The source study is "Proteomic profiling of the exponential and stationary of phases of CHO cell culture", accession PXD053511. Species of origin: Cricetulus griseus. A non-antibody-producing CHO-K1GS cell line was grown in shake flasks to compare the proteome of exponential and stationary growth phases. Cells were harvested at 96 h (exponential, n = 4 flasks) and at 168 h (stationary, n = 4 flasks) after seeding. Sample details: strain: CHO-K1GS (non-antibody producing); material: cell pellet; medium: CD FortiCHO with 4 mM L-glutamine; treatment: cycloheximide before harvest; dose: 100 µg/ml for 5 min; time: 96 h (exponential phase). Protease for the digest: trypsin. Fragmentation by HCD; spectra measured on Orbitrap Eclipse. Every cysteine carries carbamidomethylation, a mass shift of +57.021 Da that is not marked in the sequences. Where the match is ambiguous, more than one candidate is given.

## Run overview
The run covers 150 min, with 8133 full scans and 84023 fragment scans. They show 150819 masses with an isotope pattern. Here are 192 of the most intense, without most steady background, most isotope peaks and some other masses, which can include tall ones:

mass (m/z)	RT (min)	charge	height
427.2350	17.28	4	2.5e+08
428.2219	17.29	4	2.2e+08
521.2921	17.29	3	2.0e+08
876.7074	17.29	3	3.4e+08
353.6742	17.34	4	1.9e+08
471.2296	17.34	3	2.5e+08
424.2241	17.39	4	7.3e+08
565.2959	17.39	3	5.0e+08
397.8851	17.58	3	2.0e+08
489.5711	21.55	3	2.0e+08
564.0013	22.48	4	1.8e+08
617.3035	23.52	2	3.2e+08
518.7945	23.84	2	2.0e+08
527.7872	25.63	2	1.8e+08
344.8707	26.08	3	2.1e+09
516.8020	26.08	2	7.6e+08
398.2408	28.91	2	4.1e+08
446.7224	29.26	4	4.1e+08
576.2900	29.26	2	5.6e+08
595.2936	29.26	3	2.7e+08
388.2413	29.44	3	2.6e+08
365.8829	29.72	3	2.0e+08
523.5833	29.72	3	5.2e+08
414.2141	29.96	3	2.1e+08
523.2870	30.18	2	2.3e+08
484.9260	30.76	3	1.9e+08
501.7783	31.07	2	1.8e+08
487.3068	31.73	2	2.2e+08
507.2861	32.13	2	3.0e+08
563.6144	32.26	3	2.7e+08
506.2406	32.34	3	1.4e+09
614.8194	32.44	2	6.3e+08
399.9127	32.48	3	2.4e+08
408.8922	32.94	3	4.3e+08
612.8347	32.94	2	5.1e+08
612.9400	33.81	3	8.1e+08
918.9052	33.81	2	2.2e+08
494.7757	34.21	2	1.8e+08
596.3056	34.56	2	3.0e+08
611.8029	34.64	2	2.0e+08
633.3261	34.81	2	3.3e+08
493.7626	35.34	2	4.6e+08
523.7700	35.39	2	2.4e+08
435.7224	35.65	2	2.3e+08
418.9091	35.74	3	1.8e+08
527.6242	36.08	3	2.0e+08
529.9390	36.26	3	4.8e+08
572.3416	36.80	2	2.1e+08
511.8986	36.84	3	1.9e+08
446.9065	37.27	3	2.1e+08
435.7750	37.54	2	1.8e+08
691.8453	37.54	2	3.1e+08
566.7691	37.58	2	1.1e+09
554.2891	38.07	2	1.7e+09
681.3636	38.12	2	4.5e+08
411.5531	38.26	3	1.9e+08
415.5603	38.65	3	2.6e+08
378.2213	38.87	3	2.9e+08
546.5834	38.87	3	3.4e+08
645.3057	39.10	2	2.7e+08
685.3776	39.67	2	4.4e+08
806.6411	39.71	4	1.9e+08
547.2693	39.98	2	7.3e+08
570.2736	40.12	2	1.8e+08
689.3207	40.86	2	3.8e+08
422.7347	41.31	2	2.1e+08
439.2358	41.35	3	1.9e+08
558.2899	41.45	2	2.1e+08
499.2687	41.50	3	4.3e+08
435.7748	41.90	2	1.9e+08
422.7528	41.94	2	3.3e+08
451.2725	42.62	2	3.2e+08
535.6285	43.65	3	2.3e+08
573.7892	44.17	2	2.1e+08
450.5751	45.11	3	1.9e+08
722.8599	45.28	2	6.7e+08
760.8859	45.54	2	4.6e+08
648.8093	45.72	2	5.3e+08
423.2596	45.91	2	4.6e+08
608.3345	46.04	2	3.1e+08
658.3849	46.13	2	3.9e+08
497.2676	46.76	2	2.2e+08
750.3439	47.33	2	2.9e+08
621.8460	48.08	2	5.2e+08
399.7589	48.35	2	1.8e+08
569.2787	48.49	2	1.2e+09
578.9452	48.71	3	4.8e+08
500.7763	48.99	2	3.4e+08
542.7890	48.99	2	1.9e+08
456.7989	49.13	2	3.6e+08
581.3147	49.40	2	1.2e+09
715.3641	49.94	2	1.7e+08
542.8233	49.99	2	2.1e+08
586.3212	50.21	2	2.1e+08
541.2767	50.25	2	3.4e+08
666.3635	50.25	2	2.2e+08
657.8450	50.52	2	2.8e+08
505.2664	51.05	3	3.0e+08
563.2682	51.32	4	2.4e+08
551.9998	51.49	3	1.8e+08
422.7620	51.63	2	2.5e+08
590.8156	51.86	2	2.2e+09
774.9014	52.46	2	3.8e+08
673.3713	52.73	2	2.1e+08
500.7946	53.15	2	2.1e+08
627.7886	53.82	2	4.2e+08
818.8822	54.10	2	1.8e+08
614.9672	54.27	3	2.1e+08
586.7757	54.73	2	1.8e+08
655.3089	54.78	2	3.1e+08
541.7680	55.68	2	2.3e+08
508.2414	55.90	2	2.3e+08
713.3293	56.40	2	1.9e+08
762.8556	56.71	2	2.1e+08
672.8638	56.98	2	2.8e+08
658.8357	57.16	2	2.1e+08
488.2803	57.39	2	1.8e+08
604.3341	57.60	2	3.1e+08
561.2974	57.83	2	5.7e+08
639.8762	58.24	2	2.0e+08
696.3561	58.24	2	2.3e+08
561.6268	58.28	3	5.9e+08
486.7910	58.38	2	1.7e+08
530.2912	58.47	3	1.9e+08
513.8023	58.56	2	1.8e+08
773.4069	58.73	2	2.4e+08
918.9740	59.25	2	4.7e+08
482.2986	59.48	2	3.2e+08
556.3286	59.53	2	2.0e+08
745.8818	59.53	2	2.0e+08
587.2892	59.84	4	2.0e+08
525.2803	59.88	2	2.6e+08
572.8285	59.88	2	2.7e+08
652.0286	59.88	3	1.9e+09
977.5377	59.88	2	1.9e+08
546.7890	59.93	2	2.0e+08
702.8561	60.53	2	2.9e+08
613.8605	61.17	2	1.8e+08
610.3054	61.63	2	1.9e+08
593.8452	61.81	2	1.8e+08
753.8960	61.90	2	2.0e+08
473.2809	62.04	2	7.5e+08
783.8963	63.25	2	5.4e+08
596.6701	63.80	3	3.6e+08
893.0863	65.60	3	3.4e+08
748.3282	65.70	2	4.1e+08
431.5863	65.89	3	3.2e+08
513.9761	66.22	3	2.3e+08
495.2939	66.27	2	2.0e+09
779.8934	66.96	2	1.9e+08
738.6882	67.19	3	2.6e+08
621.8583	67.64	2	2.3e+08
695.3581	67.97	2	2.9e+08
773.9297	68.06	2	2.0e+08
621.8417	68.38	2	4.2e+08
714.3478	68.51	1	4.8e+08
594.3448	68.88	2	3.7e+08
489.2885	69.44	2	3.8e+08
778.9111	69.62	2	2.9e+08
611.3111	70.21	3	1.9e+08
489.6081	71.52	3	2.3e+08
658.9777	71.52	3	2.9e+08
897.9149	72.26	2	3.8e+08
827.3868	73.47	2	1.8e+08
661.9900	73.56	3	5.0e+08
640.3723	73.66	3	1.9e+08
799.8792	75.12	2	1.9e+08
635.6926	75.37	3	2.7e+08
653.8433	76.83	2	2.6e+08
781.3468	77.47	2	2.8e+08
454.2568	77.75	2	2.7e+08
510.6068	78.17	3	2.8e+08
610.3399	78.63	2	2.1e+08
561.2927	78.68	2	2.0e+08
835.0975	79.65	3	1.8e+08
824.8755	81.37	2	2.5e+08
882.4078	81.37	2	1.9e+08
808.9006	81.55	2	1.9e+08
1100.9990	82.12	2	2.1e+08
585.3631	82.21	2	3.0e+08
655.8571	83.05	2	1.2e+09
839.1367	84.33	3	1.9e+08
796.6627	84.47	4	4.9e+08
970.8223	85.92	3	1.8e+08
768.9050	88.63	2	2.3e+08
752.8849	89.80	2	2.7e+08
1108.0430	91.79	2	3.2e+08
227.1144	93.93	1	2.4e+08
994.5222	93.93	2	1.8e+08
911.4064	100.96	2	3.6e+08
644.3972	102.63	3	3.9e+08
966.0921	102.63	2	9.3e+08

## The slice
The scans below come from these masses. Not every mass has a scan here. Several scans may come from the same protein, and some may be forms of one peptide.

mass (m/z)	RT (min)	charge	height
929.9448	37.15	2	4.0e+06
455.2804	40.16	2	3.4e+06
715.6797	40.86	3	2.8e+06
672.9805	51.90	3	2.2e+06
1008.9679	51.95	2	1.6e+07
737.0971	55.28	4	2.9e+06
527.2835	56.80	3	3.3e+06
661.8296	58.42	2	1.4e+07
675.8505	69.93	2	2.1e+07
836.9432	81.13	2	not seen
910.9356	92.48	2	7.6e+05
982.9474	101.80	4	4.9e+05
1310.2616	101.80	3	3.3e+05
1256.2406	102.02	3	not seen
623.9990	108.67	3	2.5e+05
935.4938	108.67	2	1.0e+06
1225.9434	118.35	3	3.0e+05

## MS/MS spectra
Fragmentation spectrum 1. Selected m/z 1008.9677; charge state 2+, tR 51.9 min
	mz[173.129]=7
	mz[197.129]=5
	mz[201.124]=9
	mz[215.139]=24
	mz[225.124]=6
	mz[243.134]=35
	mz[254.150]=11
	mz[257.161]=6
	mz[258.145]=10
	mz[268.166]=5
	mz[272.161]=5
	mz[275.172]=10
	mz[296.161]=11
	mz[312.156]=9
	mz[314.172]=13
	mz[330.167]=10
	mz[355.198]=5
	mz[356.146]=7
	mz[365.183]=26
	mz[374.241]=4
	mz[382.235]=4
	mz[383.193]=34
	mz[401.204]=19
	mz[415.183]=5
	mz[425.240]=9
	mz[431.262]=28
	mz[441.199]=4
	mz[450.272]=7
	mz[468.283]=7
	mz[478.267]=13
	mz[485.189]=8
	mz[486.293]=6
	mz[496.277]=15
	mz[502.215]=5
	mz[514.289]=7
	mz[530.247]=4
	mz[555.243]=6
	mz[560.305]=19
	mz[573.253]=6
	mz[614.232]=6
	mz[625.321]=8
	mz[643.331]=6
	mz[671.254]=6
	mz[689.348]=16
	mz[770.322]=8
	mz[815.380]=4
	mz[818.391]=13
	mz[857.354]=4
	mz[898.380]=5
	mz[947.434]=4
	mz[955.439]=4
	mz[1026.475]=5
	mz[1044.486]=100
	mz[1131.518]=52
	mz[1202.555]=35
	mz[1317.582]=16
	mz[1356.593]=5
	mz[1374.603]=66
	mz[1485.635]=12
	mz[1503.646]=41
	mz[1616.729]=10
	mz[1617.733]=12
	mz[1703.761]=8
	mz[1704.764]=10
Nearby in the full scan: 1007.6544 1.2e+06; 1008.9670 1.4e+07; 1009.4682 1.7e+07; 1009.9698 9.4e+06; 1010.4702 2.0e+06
Identified fragments: internal SL-CO (173.129) | internal SL (201.124) | a2 (215.139) | b2-H2O (225.124) | b2 (243.134) | internal LAS-H2O (254.150) | y2-H2O (257.161) | y2-NH3 (258.145) | internal LAS (272.161) | y2 (275.172) | b3-H2O (296.161) | internal SLE-H2O (312.156) | b3 (314.172) | internal SLE (330.167) | internal PEE (356.146) | y3 (374.241) | b4-H2O (383.193) | b4 (401.204) | internal LEGD (415.183) | y4 (431.262) | internal PEEE (485.189) | a5 (486.293) | b5-H2O (496.277) | b5 (514.289) | y5 (560.305) | internal PEEEE (614.232) | b6-H2O (625.321) | b6 (643.331) | internal PEEEEG (671.254) | y6 (689.348) | b8 (815.380) | y7 (818.391) | y8 (947.434) | b10-H2O (955.439) | y9-H2O (1026.475) | y9 (1044.486) | y10 (1131.518) | y11 (1202.555) | y12 (1317.582) | y13-H2O (1356.593) | y13 (1374.603) | y14-H2O (1485.635) | y14 (1503.646) | y15 (1616.729) | y15 13C (1617.733) | y16 (1703.761) | y16 13C (1704.764)
ID: ELASLEGDASPEEEEGVQK
P(correct): 99%
Protein: Protein canopy homolog 3 (Cnpy3, A0A061IPQ3)

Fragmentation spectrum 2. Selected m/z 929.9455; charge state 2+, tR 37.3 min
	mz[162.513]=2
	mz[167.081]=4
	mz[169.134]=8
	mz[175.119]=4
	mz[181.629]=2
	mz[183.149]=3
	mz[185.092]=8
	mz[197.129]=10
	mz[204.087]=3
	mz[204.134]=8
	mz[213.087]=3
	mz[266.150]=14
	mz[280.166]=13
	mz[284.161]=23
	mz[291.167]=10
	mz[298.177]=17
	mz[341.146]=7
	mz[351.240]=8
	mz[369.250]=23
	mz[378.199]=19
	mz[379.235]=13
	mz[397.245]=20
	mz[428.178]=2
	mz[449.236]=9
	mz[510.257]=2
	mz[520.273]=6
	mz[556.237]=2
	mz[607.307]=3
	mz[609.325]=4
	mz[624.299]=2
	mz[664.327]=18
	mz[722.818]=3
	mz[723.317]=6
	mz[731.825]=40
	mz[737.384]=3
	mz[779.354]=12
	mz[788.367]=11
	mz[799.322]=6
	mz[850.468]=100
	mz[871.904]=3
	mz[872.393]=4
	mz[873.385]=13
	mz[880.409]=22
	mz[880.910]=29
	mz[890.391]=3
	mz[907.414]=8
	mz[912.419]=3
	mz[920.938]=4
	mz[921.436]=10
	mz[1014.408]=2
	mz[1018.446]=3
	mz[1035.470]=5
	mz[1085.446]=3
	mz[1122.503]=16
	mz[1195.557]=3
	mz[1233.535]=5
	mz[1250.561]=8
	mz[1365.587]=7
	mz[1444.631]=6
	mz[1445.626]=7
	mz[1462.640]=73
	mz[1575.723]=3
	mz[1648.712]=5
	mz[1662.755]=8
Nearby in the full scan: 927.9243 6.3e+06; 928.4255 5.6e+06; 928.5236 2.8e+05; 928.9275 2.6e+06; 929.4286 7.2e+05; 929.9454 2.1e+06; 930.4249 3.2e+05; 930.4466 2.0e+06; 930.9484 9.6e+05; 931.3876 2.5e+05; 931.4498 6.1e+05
Identified fragments: internal PS-H2O (167.081) | a2 (169.134) | internal PS (185.092) | b2 (197.129) | y2 (204.134) | internal PD (213.087) | b3-H2O (266.150) | internal PSL-H2O (280.166) | b3 (284.161) | y3 (291.167) | internal PSL (298.177) | internal PDQ (341.146) | a4 (369.250) | y4 (378.199) | b4-H2O (379.235) | b4 (397.245) | internal PDQS (428.178) | y5 (449.236) | internal PSLPD (510.257) | y6 (520.273) | internal PDQSQ (556.237) | y7 (607.307) | b6 (609.325) | y8 (664.327) | y15-H2O++ (722.818) | y15-NH3++ (723.317) | y15++ (731.825) | b7 (737.384) | y9 (779.354) | y16++ (788.367) | y18-NH3++ (871.904) | y18++ (880.409) | y18++ 13C (880.910) | y10-NH3 (890.391) | y10 (907.414) | p-H2O++ (920.938) | p-NH3++ (921.436) | y11-NH3 (1018.446) | y11 (1035.470) | y12 (1122.503) | b11 (1195.557) | y13-NH3 (1233.535) | y13 (1250.561) | y14 (1365.587) | y15-H2O (1444.631) | y15-NH3 (1445.626) | y15 (1462.640) | y16 (1575.723) | y17 (1662.755)
ID: VPSLPDQSQQDGSAASSGK
P(correct): 99%
Protein: Nucleolar and spindle-associated protein 1 (Nusap1, G3H104)

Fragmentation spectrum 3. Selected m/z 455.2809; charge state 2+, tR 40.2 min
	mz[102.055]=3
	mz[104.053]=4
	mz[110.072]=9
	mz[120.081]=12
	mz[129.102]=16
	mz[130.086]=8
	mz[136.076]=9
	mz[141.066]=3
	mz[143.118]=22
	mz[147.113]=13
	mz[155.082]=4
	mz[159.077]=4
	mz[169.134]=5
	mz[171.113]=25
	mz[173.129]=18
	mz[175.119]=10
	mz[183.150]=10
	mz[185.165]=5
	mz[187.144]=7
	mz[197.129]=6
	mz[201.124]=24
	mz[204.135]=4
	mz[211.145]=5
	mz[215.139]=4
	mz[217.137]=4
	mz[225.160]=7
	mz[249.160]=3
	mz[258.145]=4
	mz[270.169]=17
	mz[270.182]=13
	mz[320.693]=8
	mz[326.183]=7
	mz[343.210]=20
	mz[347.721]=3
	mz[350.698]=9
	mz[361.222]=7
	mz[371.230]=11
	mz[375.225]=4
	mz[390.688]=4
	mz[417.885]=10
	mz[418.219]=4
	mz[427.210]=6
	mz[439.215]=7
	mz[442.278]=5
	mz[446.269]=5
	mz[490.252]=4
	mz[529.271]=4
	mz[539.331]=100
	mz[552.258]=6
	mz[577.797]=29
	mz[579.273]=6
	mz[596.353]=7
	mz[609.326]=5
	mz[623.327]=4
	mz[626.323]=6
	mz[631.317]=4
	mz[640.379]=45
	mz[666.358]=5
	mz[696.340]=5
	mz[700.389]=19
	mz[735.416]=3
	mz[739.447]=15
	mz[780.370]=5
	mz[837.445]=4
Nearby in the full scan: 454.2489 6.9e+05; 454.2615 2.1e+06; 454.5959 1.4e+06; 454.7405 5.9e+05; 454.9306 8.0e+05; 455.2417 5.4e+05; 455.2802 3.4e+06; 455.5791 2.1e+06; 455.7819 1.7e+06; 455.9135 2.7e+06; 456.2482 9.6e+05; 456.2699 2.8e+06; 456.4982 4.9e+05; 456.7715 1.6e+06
Identified fragments: a2 (143.118) | internal PV-CO (169.134) | b2 (171.113) | internal VT-CO (173.129) | y1 (175.119) | internal PV (197.129) | internal VT (201.124) | y5++ (270.169) | b3 (270.182) | y6++ (320.693) | y3-NH3 (326.183) | y3 (343.210) | y7-H2O++ (361.222) | b4 (371.230) | y4 (442.278) | y5 (539.331) | y6 (640.379) | y7 (739.447)
ID: GLVTPVPAR
P(correct): 99%
Protein: Nucleolar and spindle-associated protein 1 (Nusap1, G3H104)

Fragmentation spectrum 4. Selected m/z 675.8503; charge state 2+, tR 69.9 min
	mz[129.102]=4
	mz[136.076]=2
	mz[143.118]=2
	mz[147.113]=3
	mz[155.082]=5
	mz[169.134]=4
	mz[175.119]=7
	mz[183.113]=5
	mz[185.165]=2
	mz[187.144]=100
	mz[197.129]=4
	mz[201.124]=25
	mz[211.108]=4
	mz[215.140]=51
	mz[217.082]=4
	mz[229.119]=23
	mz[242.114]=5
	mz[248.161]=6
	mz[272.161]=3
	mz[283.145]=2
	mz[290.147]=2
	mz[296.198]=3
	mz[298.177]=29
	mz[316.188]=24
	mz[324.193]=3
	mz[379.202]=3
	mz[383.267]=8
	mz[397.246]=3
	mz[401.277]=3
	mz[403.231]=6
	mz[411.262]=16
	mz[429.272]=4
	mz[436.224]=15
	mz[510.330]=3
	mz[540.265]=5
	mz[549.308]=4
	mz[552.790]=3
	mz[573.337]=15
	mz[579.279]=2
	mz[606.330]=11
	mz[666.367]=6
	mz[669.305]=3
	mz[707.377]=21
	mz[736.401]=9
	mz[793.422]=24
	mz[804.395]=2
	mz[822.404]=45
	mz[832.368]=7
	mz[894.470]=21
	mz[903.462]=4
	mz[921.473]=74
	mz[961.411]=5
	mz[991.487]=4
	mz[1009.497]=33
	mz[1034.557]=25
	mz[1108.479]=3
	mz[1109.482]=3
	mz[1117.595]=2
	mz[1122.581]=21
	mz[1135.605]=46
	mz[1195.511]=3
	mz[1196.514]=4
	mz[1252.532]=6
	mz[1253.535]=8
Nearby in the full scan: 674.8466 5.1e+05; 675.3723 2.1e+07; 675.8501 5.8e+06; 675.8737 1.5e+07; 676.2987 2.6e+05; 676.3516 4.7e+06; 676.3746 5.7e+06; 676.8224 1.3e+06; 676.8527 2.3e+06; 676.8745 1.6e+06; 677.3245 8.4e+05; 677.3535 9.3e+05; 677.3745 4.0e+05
Identified fragments: imm Y (136.076) | y1 (175.119) | a2 (201.124) | b2-H2O (211.108) | b2 (229.119) | y2 (290.147) | b3-H2O (324.193) | y3 (403.231) | b5-H2O (540.265) | y10-H2O++ (552.790) | y5 (573.337) | y6 (736.401) | y7 (793.422) | y8 (894.470) | y9-H2O (991.487) | y9 (1009.497) | y10 (1122.581)
ID: EVIDTGYGILDR
P(correct): 99%
Protein: Protein canopy homolog 3 (Cnpy3, A0A061IPQ3)
Probable second peptide in the scan: TLTIVDTGIGMTK, charge 2, m/z 675.37; its peaks: y1 (147.113) | b2 (215.140) | y2 (248.161) | b3 (316.188) | y3 (379.202) | b4 (429.272) | y4 (436.224) | y5 (549.308) | y6 (606.330) | y7 (707.377) | y8 (822.404) | y9 (921.473) | y10 (1034.557) | y11 (1135.605)

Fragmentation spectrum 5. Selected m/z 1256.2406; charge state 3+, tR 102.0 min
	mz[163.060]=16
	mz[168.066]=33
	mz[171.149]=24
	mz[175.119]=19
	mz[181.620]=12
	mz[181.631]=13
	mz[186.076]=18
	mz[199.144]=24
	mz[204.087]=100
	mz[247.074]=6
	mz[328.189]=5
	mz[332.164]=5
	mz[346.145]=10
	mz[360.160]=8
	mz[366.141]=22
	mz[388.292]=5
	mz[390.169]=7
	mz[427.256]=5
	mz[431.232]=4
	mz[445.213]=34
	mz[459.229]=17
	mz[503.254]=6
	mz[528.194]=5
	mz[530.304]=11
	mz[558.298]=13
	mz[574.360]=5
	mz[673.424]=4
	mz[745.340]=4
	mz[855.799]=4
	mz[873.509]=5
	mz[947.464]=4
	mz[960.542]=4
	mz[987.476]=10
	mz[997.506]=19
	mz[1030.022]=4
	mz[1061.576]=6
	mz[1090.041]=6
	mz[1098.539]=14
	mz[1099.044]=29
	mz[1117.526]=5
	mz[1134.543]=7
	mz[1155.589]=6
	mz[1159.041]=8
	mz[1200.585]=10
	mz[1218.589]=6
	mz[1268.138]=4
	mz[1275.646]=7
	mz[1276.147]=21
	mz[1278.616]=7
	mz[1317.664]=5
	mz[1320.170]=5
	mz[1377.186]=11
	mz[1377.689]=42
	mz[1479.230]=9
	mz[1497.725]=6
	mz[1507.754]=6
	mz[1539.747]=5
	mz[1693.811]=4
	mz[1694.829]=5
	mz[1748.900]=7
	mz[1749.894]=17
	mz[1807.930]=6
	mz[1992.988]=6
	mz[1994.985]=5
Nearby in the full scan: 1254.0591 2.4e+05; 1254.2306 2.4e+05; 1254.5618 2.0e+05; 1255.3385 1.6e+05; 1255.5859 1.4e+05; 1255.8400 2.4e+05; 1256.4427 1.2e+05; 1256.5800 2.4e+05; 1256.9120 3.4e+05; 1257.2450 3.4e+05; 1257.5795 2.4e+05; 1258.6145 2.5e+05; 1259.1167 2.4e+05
Identified fragments: HexNAc-2H2O oxonium (168.066) | a2 (171.149) | HexNAc-H2O oxonium (186.076) | b2 (199.144) | HexNAc oxonium (204.087) | internal MD (247.074) | internal VMD (346.145) | internal MDI (360.160) | HexHexNAc oxonium (366.141) | y3 (388.292) | internal PYE (390.169) | b4 (445.213) | internal VMDI (459.229) | internal IPYE (503.254) | Hex2HexNAc oxonium (528.194) | a5 (530.304) | b5 (558.298) | y5 (574.360) | y6 (673.424) | y8 (873.509) | b8 (947.464) | y9 (960.542) | y10 (1061.576) | Y0++ (1275.646) | Y0++ 13C (1276.147) | Y1++ (1377.186) | y17 (1992.988)
ID: VVMDIPYELWN(HexNAc2Hex5)ETSAEVADLKK
P(correct): 90%
Protein: Protein canopy homolog 3 (Cnpy3, A0A061IPQ3)

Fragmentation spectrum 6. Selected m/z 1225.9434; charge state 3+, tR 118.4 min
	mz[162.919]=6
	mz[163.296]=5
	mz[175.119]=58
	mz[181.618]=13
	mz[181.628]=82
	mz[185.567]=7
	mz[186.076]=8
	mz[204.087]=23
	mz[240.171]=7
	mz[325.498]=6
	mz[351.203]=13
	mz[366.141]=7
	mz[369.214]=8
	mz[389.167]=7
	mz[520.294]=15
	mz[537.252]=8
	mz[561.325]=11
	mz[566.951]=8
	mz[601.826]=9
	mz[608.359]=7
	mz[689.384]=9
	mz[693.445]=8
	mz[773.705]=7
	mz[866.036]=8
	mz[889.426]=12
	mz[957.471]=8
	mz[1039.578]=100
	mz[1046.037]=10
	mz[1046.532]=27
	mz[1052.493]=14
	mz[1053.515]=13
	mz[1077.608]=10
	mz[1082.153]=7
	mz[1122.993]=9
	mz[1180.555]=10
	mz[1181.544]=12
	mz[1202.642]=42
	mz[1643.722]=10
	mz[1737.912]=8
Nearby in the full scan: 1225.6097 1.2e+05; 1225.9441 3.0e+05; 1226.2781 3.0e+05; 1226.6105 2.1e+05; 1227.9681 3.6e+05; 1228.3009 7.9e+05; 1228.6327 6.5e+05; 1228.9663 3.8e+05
Identified fragments: none
ID: no confident match

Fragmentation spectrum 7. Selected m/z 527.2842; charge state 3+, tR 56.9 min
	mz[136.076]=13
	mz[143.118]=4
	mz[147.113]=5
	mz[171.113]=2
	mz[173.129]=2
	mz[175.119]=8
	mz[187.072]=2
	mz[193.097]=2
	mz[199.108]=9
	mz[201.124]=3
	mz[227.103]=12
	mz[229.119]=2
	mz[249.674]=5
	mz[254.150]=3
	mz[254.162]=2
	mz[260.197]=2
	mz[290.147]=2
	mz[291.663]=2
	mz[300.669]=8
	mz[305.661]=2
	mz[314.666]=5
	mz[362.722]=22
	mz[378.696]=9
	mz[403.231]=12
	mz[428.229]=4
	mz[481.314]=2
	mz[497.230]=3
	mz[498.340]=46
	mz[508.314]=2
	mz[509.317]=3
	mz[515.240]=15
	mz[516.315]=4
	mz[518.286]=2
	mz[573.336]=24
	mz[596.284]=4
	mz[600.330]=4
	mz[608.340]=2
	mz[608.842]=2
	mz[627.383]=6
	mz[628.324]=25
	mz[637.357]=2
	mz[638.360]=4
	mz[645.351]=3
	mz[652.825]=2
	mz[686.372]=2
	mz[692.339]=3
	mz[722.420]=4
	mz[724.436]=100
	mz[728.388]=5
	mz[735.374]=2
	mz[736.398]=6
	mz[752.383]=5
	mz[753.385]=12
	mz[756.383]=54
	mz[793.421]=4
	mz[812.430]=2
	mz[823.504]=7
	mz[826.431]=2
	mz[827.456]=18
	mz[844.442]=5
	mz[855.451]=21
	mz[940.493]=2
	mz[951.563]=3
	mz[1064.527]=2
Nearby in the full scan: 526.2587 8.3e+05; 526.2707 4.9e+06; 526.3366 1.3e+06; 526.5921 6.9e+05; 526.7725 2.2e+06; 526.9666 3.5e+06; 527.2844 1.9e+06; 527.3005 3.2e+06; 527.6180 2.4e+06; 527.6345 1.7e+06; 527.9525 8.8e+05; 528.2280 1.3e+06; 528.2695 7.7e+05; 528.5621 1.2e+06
Relative to scan 4, the neutral mass is about 229.14 Da heavier. Shared peaks include scan 4's y1, y2, y3, y5, y6 and y7.
Identified fragments: imm Y (136.076) | y1 (175.119) | y2 (290.147) | y3 (403.231) | y4 (516.315) | y5 (573.336) | b6 (686.372) | y6 (736.398) | y7 (793.421) | b8-H2O (826.431) | b8 (844.442) | b10 (1064.527)
ID: TKEVIDTGYGILDR
P(correct): 99%
Protein: Protein canopy homolog 3 (Cnpy3, A0A061IPQ3)
Probable second peptide in the scan: RPCTIQVPEPILR, charge 3, m/z 526.97; its peaks: b2 (254.162) | y4 (498.340) | b4 (515.240) | y5 (627.383) | b5 (628.324) | y6 (724.436) | b6 (756.383) | y7 (823.504) | b7 (855.451) | y8 (951.563)

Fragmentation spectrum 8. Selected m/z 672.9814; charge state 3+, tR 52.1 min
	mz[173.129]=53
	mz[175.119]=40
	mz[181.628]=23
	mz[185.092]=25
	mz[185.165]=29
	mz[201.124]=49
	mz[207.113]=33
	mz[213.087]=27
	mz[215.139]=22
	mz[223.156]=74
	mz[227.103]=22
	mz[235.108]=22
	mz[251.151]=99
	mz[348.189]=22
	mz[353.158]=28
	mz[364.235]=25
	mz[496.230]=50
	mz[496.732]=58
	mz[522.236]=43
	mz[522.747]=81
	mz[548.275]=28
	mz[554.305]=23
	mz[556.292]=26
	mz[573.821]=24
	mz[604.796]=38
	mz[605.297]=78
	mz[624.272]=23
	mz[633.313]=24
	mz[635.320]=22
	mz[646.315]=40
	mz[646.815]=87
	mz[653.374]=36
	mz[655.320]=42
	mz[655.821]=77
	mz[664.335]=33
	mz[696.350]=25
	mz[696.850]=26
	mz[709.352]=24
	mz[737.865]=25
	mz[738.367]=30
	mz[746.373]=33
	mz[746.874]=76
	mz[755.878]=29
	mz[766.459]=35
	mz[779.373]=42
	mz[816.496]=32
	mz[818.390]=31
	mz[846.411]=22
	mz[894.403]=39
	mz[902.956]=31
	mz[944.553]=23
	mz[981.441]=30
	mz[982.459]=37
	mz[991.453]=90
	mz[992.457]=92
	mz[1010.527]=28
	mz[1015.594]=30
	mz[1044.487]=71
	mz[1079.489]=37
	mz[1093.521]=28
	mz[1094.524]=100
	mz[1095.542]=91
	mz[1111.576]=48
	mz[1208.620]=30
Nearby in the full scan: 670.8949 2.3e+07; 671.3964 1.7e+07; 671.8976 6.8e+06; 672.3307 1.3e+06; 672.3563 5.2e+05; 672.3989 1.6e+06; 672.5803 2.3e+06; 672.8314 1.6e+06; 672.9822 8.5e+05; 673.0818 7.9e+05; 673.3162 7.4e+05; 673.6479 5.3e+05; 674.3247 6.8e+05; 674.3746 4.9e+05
Identified fragments: a2 (215.139) | y9++ (522.747) | y7 (818.390) | y9 (1044.487)
ID: ELASLEGDASPEEEEGVQK
P(correct): 60%
Not ruled out: something else - 40%
Protein: Protein canopy homolog 3 (Cnpy3, A0A061IPQ3), if the peptide is right

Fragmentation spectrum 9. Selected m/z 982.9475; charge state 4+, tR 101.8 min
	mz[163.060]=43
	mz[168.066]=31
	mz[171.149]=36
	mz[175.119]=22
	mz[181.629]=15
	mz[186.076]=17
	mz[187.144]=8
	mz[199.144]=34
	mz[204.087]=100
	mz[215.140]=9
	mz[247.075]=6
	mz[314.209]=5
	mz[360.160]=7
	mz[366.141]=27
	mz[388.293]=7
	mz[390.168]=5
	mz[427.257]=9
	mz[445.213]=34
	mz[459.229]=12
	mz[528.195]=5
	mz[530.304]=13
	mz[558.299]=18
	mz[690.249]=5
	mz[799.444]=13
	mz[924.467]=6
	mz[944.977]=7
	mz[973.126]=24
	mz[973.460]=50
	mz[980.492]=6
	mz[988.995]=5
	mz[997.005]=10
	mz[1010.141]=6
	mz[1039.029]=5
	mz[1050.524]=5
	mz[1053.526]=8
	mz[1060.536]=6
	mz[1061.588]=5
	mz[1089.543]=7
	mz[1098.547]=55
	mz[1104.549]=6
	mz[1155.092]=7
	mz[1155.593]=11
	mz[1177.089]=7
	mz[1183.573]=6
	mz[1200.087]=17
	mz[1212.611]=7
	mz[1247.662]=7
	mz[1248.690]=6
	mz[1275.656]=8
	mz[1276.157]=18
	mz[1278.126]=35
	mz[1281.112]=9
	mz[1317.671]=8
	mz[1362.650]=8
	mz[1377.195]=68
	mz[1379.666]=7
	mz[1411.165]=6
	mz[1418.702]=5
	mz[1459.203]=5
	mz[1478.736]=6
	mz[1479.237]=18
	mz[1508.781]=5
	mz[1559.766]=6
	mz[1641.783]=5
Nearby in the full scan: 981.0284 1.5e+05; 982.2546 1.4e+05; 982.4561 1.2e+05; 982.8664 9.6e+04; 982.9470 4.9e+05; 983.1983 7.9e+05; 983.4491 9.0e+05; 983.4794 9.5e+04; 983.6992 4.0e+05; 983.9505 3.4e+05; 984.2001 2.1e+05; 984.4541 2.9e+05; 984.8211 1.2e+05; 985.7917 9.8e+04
Identified fragments: HexNAc-2H2O oxonium (168.066) | a2 (171.149) | HexNAc-H2O oxonium (186.076) | b2 (199.144) | HexNAc oxonium (204.087) | internal MD (247.075) | internal MDI (360.160) | HexHexNAc oxonium (366.141) | y3 (388.293) | internal PYE (390.168) | b4 (445.213) | internal VMDI (459.229) | Hex2HexNAc oxonium (528.195) | a5 (530.304) | b5 (558.299) | y17++ (997.005) | b9 (1060.536) | y10 (1061.588) | Y0++ (1275.656) | Y0++ 13C (1276.157) | Y1++ (1377.195) | Y2++ (1478.736) | Y2++ 13C (1479.237) | Y3++ (1559.766)
ID: VVMDIPYELWN(HexNAc2Hex6)ETSAEVADLKK
P(correct): 90%
Protein: Protein canopy homolog 3 (Cnpy3, A0A061IPQ3)

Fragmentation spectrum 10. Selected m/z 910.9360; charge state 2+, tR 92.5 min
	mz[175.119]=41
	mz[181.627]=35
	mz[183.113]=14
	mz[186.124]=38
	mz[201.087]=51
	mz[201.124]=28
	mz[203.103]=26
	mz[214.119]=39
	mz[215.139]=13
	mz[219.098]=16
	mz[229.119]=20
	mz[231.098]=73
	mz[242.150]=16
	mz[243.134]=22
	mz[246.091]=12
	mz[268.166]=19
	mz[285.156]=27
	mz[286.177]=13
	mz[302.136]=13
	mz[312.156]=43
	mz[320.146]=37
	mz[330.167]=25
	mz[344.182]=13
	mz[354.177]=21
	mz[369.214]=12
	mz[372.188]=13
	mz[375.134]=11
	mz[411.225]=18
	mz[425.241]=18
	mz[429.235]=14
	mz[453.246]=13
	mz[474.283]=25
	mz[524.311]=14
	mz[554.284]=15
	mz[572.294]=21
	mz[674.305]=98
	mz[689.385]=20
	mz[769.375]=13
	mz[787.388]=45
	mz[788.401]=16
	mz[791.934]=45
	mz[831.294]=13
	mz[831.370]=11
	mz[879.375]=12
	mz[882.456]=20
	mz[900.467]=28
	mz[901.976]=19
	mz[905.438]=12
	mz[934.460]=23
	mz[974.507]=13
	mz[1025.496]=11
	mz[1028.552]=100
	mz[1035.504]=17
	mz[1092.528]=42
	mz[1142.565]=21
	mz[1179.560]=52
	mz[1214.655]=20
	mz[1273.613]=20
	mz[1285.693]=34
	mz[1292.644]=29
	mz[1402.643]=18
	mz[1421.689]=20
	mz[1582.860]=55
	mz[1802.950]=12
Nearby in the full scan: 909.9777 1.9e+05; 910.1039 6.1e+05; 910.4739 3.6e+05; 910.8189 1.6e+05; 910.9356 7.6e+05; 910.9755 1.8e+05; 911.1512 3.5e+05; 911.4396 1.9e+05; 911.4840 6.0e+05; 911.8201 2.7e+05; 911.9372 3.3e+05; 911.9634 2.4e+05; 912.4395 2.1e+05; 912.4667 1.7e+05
Identified fragments: y2-H2O (201.087) | a2 (201.124) | y2 (219.098) | b2 (229.119) | y3-H2O (302.136) | b3-H2O (312.156) | y3 (320.146) | b3 (330.167) | internal TLE (344.182) | internal NME (375.134) | b4-H2O (425.241) | b5-H2O (554.284) | b5 (572.294) | b7-H2O (769.375) | b7 (787.388) | b8-H2O (882.456) | b8 (900.467) | b10 (1142.565) | b11 (1273.613) | b12 (1402.643)
ID: EVTLESQLQNMEVTEA
P(correct): 99%
Protein: Serine--tRNA ligase, cytoplasmic (SARS1, P26636)

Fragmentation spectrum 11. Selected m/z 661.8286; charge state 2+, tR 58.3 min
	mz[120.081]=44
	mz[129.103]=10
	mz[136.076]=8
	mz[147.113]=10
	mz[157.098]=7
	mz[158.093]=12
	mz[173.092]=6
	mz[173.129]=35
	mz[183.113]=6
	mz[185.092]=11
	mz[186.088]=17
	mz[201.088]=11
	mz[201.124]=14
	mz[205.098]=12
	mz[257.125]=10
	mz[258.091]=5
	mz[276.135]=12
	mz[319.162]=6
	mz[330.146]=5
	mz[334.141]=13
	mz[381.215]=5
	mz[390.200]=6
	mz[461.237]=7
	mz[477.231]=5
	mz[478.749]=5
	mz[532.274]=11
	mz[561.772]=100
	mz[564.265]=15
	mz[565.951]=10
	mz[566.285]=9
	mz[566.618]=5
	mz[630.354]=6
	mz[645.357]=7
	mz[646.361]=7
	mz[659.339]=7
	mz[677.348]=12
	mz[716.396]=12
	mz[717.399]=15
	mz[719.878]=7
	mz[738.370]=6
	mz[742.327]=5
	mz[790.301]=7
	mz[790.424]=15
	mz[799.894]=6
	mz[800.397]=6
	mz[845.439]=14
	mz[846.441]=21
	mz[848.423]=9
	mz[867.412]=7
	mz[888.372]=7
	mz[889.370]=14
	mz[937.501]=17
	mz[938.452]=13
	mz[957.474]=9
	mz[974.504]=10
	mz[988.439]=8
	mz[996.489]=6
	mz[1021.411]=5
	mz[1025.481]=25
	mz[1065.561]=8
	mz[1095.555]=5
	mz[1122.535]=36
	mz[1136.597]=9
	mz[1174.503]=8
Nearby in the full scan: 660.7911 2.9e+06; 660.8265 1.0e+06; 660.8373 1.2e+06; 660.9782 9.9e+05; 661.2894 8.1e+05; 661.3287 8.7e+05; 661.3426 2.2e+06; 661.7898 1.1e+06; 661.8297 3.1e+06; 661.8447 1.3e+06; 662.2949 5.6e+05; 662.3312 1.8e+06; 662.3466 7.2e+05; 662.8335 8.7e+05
Identified fragments: imm F (120.081) | y1-H2O (129.103) | y1 (147.113) | a2 (173.129) | b2-H2O (183.113) | b2 (201.124) | y3 (381.215) | y10++ (561.772) | y6 (738.370) | y7 (867.412) | y8 (938.452) | y9 (1025.481) | y10 (1122.535)
ID: TVPSAEELDSFK
P(correct): 99%
Protein: Nucleolar and spindle-associated protein 1 (Nusap1, G3H104)
Probable second peptide in the scan: EAFQEALAAAGDK, charge 2, m/z 660.83; its peaks: b2 (201.088) | y3 (319.162) | y4 (390.200) | y5 (461.237) | y6 (532.274) | y7 (645.357) | y8 (716.396) | y9 (845.439)

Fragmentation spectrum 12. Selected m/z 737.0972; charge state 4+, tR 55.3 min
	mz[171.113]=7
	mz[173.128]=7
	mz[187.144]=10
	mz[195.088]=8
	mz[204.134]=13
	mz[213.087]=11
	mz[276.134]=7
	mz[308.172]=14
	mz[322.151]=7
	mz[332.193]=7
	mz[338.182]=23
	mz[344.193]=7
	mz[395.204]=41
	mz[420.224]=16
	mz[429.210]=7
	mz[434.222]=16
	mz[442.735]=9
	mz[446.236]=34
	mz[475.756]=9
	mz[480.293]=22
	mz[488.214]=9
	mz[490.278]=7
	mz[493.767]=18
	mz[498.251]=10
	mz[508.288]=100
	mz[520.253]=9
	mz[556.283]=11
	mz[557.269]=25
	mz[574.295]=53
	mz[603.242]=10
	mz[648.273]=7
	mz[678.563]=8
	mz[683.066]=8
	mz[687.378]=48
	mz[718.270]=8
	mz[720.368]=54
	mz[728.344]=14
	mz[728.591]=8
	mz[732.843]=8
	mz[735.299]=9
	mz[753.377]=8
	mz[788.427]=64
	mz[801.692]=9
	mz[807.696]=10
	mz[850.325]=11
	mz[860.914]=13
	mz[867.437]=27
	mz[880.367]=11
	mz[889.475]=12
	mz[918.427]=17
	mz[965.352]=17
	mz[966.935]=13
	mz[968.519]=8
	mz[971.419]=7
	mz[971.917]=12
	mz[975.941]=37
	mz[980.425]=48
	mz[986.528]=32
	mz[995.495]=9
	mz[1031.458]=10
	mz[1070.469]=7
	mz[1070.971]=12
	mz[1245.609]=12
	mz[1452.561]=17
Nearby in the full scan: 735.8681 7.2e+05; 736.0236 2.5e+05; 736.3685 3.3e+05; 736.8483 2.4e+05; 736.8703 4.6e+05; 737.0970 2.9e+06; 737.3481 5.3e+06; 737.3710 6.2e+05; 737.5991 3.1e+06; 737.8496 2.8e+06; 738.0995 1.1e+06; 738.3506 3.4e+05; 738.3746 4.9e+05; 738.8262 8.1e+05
Identified fragments: internal GI (171.113) | a2 (173.128) | internal HG (195.088) | y2 (204.134) | internal PD (213.087) | internal FQ (276.134) | internal HGI (308.172) | y3 (332.193) | b3 (338.182) | y6++ (344.193) | b4 (395.204) | y4-NH3 (429.210) | b8++ (434.222) | y4 (446.236) | a5 (480.293) | internal PDFQ (488.214) | b5-H2O (490.278) | y9++ (493.767) | b9++ (498.251) | b5 (508.288) | y5-NH3 (557.269) | y5 (574.295) | internal PDFQD (603.242) | y6 (687.378) | internal PDFQDD (718.270) | b7 (720.368) | p-NH3++++ (732.843) | y7 (788.427) | y16++ (860.914) | b8 (867.437) | y8 (889.475) | y17++ (918.427) | y18-H2O++ (966.935) | y9-H2O (968.519) | b18-H2O++ (971.419) | b18-NH3++ (971.917) | y18++ (975.941) | b18++ (980.425) | y9 (986.528) | b9 (995.495) | y19-NH3++ (1031.458) | b20-H2O++ (1070.469) | b20-H2O++ 13C (1070.971) | y12 (1245.609)
ID: TVHGIPDFQDDSEMKGSDPTTLQNQGK
P(correct): 99%
Protein: Nucleolar and spindle-associated protein 1 (Nusap1, G3H104)

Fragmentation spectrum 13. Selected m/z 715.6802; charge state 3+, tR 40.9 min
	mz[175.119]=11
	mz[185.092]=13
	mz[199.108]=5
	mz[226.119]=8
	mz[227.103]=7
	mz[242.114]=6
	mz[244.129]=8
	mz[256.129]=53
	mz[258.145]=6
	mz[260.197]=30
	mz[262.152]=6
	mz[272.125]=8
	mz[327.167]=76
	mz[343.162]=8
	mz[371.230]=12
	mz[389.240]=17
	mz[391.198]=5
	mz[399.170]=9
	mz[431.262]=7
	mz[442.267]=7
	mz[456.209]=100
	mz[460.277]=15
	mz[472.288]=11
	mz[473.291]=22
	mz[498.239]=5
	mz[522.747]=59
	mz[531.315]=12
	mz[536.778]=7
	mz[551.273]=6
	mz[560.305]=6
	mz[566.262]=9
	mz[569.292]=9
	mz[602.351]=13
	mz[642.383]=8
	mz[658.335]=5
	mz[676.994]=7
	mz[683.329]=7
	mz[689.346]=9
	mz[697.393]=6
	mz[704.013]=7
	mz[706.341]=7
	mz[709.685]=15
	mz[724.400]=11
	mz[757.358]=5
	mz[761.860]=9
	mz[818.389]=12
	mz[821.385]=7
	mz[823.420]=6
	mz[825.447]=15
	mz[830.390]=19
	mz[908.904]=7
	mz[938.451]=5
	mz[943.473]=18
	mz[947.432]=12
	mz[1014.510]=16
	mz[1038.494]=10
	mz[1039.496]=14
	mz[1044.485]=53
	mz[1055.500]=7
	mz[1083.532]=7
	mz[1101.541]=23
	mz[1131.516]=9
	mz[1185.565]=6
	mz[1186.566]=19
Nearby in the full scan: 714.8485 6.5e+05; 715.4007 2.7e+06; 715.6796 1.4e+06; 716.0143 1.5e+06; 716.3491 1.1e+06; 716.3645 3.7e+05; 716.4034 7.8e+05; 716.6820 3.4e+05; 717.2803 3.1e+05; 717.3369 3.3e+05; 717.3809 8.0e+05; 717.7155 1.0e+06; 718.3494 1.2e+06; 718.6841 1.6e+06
Compared with scan 1, this peptide measures about 128.10 Da heavier. The peaks in common include scan 1's y4, y5, y6, y7, y8, y9 and y10. Shifted by that mass: that scan's b2 to 371.230 (b3 here), b3 to 442.267 (b4 here), b5 to 642.383 (b6 here), b8 to 943.473 (b9 here).
Identified fragments: internal ASP (256.129) | b2 (258.145) | b3 (371.230) | y4 (431.262) | b4 (442.267) | y9++ (522.747) | b11++ (551.273) | y5 (560.305) | y10++ (566.262) | b6 (642.383) | y6 (689.346) | y7 (818.389) | b9 (943.473) | y8 (947.432) | b10 (1014.510) | y9 (1044.485) | b11-H2O (1083.532) | b11 (1101.541) | y10 (1131.516)
ID: KELASLEGDASPEEEEGVQK
P(correct): 99%
Protein: Protein canopy homolog 3 (Cnpy3, A0A061IPQ3)

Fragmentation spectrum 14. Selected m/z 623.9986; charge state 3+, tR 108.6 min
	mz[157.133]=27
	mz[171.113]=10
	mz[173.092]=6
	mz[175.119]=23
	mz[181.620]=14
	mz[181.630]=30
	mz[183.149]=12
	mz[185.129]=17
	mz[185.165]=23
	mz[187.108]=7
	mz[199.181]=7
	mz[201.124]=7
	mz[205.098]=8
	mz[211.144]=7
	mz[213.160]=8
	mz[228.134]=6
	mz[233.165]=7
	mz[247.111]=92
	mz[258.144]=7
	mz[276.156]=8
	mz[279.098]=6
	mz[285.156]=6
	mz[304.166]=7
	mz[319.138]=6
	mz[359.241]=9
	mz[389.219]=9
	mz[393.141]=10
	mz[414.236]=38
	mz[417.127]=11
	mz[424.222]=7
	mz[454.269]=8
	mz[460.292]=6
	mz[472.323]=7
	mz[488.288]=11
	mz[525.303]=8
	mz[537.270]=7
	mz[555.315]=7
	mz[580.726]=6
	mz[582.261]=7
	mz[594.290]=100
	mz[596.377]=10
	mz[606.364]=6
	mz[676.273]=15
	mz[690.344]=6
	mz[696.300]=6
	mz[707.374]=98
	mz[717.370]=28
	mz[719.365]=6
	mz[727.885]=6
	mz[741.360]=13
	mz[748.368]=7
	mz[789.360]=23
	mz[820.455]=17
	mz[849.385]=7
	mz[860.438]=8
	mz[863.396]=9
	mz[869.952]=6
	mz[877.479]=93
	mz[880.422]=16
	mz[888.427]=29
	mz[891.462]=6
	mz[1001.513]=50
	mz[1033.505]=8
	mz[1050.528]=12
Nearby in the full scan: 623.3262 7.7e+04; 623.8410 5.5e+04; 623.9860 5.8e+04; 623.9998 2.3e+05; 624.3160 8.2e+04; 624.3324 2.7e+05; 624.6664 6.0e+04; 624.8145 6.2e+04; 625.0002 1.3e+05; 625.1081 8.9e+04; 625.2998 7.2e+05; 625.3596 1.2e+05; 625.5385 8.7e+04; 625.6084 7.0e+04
Identified fragments: a2 (157.133) | internal IG (171.113) | b2 (185.129) | internal FG (205.098) | internal NI (228.134) | y2-H2O (258.144) | y2 (276.156) | internal YD (279.098) | internal NIG (285.156) | internal FGV (304.166) | internal GNF (319.138) | b4 (389.219) | internal YDN (393.141) | a5 (460.292) | b5 (488.288) | y4 (537.270) | y5 (594.290) | y6-NH3 (690.344) | y6 (707.374) | b7-H2O (748.368) | y7 (820.455) | b8-NH3 (863.396) | y8 (877.479) | b8 (880.422) | y16-NH3++ (891.462) | b10-NH3 (1033.505) | b10 (1050.528)
ID: ALFGVYDNIGILGNFEK
P(correct): 99%
Protein: Large ribosomal subunit protein mL51 (Mrpl51, A0A8C2LTB9)

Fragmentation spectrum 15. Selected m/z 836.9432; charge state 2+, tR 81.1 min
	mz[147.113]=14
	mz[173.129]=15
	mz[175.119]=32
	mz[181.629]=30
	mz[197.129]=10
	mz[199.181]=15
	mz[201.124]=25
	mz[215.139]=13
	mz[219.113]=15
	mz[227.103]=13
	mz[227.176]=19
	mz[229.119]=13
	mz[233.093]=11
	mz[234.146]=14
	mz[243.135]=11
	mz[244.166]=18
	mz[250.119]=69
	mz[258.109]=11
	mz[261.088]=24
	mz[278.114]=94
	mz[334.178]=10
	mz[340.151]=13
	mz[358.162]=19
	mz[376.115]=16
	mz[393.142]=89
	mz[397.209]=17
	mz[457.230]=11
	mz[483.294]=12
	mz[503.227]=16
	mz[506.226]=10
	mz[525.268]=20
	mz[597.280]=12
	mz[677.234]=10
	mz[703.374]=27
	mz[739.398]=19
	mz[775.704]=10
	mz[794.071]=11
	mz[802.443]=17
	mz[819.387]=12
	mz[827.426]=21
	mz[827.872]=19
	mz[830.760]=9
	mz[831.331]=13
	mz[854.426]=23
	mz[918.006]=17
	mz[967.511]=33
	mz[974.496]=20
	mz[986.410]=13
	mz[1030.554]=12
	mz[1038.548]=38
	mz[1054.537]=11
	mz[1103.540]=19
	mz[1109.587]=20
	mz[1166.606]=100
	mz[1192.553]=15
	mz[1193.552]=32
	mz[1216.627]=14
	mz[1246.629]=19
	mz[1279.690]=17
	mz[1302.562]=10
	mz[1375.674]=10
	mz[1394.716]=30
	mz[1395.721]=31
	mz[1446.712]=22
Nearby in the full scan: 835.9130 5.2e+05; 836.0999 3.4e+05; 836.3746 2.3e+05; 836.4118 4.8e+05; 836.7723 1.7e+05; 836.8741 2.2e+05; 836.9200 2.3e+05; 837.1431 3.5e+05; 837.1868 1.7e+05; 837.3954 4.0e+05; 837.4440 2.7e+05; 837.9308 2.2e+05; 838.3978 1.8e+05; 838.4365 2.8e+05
Identified fragments: y1 (175.119) | a2 (199.181) | b2 (227.176) | y6 (703.374) | y7 (802.443) | y9 (1030.554) | y11 (1246.629) | y12 (1375.674) | y13 (1446.712)
ID: LLAESEDLVTELQGR
P(correct): 90%
Protein: NAD-dependent protein deacetylase sirtuin-7 (Sirt7, A0A8C2LBS4)
Probable second peptide in the scan: NYDIGAALDTIQYSK, charge 2, m/z 836.42; its peaks: y1 (147.113) | y2 (234.146) | b2 (278.114) | b3 (393.142) | y3 (397.209) | b4 (506.226) | y4 (525.268) | y6 (739.398) | y7 (854.426) | y8 (967.511) | y9 (1038.548) | y10 (1109.587) | y11 (1166.606) | y12 (1279.690) | y13 (1394.716)

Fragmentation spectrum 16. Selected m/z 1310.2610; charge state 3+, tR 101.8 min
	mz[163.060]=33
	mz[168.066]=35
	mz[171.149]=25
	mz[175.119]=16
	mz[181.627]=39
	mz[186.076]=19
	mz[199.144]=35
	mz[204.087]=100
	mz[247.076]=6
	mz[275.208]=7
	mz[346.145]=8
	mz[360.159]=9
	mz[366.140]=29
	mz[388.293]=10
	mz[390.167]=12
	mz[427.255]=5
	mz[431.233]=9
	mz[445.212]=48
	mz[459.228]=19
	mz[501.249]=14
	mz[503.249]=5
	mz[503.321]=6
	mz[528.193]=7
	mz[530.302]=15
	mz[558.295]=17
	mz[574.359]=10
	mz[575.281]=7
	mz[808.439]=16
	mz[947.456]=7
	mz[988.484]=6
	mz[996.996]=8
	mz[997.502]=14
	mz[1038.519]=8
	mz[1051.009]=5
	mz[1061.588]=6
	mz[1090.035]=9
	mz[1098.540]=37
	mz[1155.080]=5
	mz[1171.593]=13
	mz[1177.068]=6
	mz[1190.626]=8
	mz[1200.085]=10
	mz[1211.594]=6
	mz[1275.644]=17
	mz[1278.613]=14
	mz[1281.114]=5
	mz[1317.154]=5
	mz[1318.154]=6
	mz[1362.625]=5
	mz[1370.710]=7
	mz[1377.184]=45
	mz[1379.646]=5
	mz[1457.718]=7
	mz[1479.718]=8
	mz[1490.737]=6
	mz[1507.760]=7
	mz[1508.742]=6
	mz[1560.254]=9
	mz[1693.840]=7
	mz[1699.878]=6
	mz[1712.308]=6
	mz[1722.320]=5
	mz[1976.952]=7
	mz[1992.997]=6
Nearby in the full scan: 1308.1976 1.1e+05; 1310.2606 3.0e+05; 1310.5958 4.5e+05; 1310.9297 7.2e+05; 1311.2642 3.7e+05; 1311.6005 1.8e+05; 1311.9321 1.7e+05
Identified fragments: HexNAc-2H2O oxonium (168.066) | a2 (171.149) | HexNAc-H2O oxonium (186.076) | b2 (199.144) | HexNAc oxonium (204.087) | internal MD (247.076) | y2 (275.208) | internal VMD (346.145) | internal MDI (360.159) | HexHexNAc oxonium (366.140) | y3 (388.293) | internal PYE (390.167) | b4 (445.212) | internal VMDI (459.228) | internal IPYE (503.249) | y4 (503.321) | Hex2HexNAc oxonium (528.193) | a5 (530.302) | b5 (558.295) | y5 (574.359) | b8 (947.456) | y17-NH3++ (988.484) | y17++ (996.996) | y17++ 13C (997.502) | y10 (1061.588) | y11 (1190.626) | Y0++ (1275.644) | Y1++ (1377.184) | y13 (1490.737) | b17 (1976.952) | y17 (1992.997)
ID: VVMDIPYELWN(HexNAc2Hex6)ETSAEVADLKK
P(correct): 90%
Protein: Protein canopy homolog 3 (Cnpy3, A0A061IPQ3)

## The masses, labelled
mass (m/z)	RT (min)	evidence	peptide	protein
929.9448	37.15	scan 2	VPSLPDQSQQDGSAASSGK	Nusap1
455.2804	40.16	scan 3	GLVTPVPAR	Nusap1
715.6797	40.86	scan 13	KELASLEGDASPEEEEGVQK	Cnpy3
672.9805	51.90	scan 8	ELASLEGDASPEEEEGVQK (uncertain)	Cnpy3, if the peptide is right
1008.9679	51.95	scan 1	ELASLEGDASPEEEEGVQK	Cnpy3
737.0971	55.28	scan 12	TVHGIPDFQDDSEMKGSDPTTLQNQGK	Nusap1
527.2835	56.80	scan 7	TKEVIDTGYGILDR	Cnpy3
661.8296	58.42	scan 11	TVPSAEELDSFK	Nusap1
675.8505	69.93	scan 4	EVIDTGYGILDR	Cnpy3
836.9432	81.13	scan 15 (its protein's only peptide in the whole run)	LLAESEDLVTELQGR	Sirt7 (rests on one peptide)
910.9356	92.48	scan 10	EVTLESQLQNMEVTEA	SARS1
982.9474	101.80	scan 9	VVMDIPYELWN(HexNAc2Hex6)ETSAEVADLKK	Cnpy3
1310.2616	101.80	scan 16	VVMDIPYELWN(HexNAc2Hex6)ETSAEVADLKK	Cnpy3
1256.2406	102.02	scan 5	VVMDIPYELWN(HexNAc2Hex5)ETSAEVADLKK	Cnpy3
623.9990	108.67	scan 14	ALFGVYDNIGILGNFEK	Mrpl51
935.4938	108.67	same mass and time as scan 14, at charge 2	ALFGVYDNIGILGNFEK	Mrpl51
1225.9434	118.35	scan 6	unlabelled	-

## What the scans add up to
- Scans 1, 4, 5, 7, 9, 13 and 16: 5 peptides of Protein canopy homolog 3 (Cnpy3, A0A061IPQ3). These scans cover residues 68-81, 142-163 and 243-262 of its 274 residues. Scan 8 may belong here too.
- Scans 2, 3, 11 and 12: 4 peptides of Nucleolar and spindle-associated protein 1 (Nusap1, G3H104). These scans cover residues 2-13, 94-120, 132-150 and 230-238 of its 448 residues.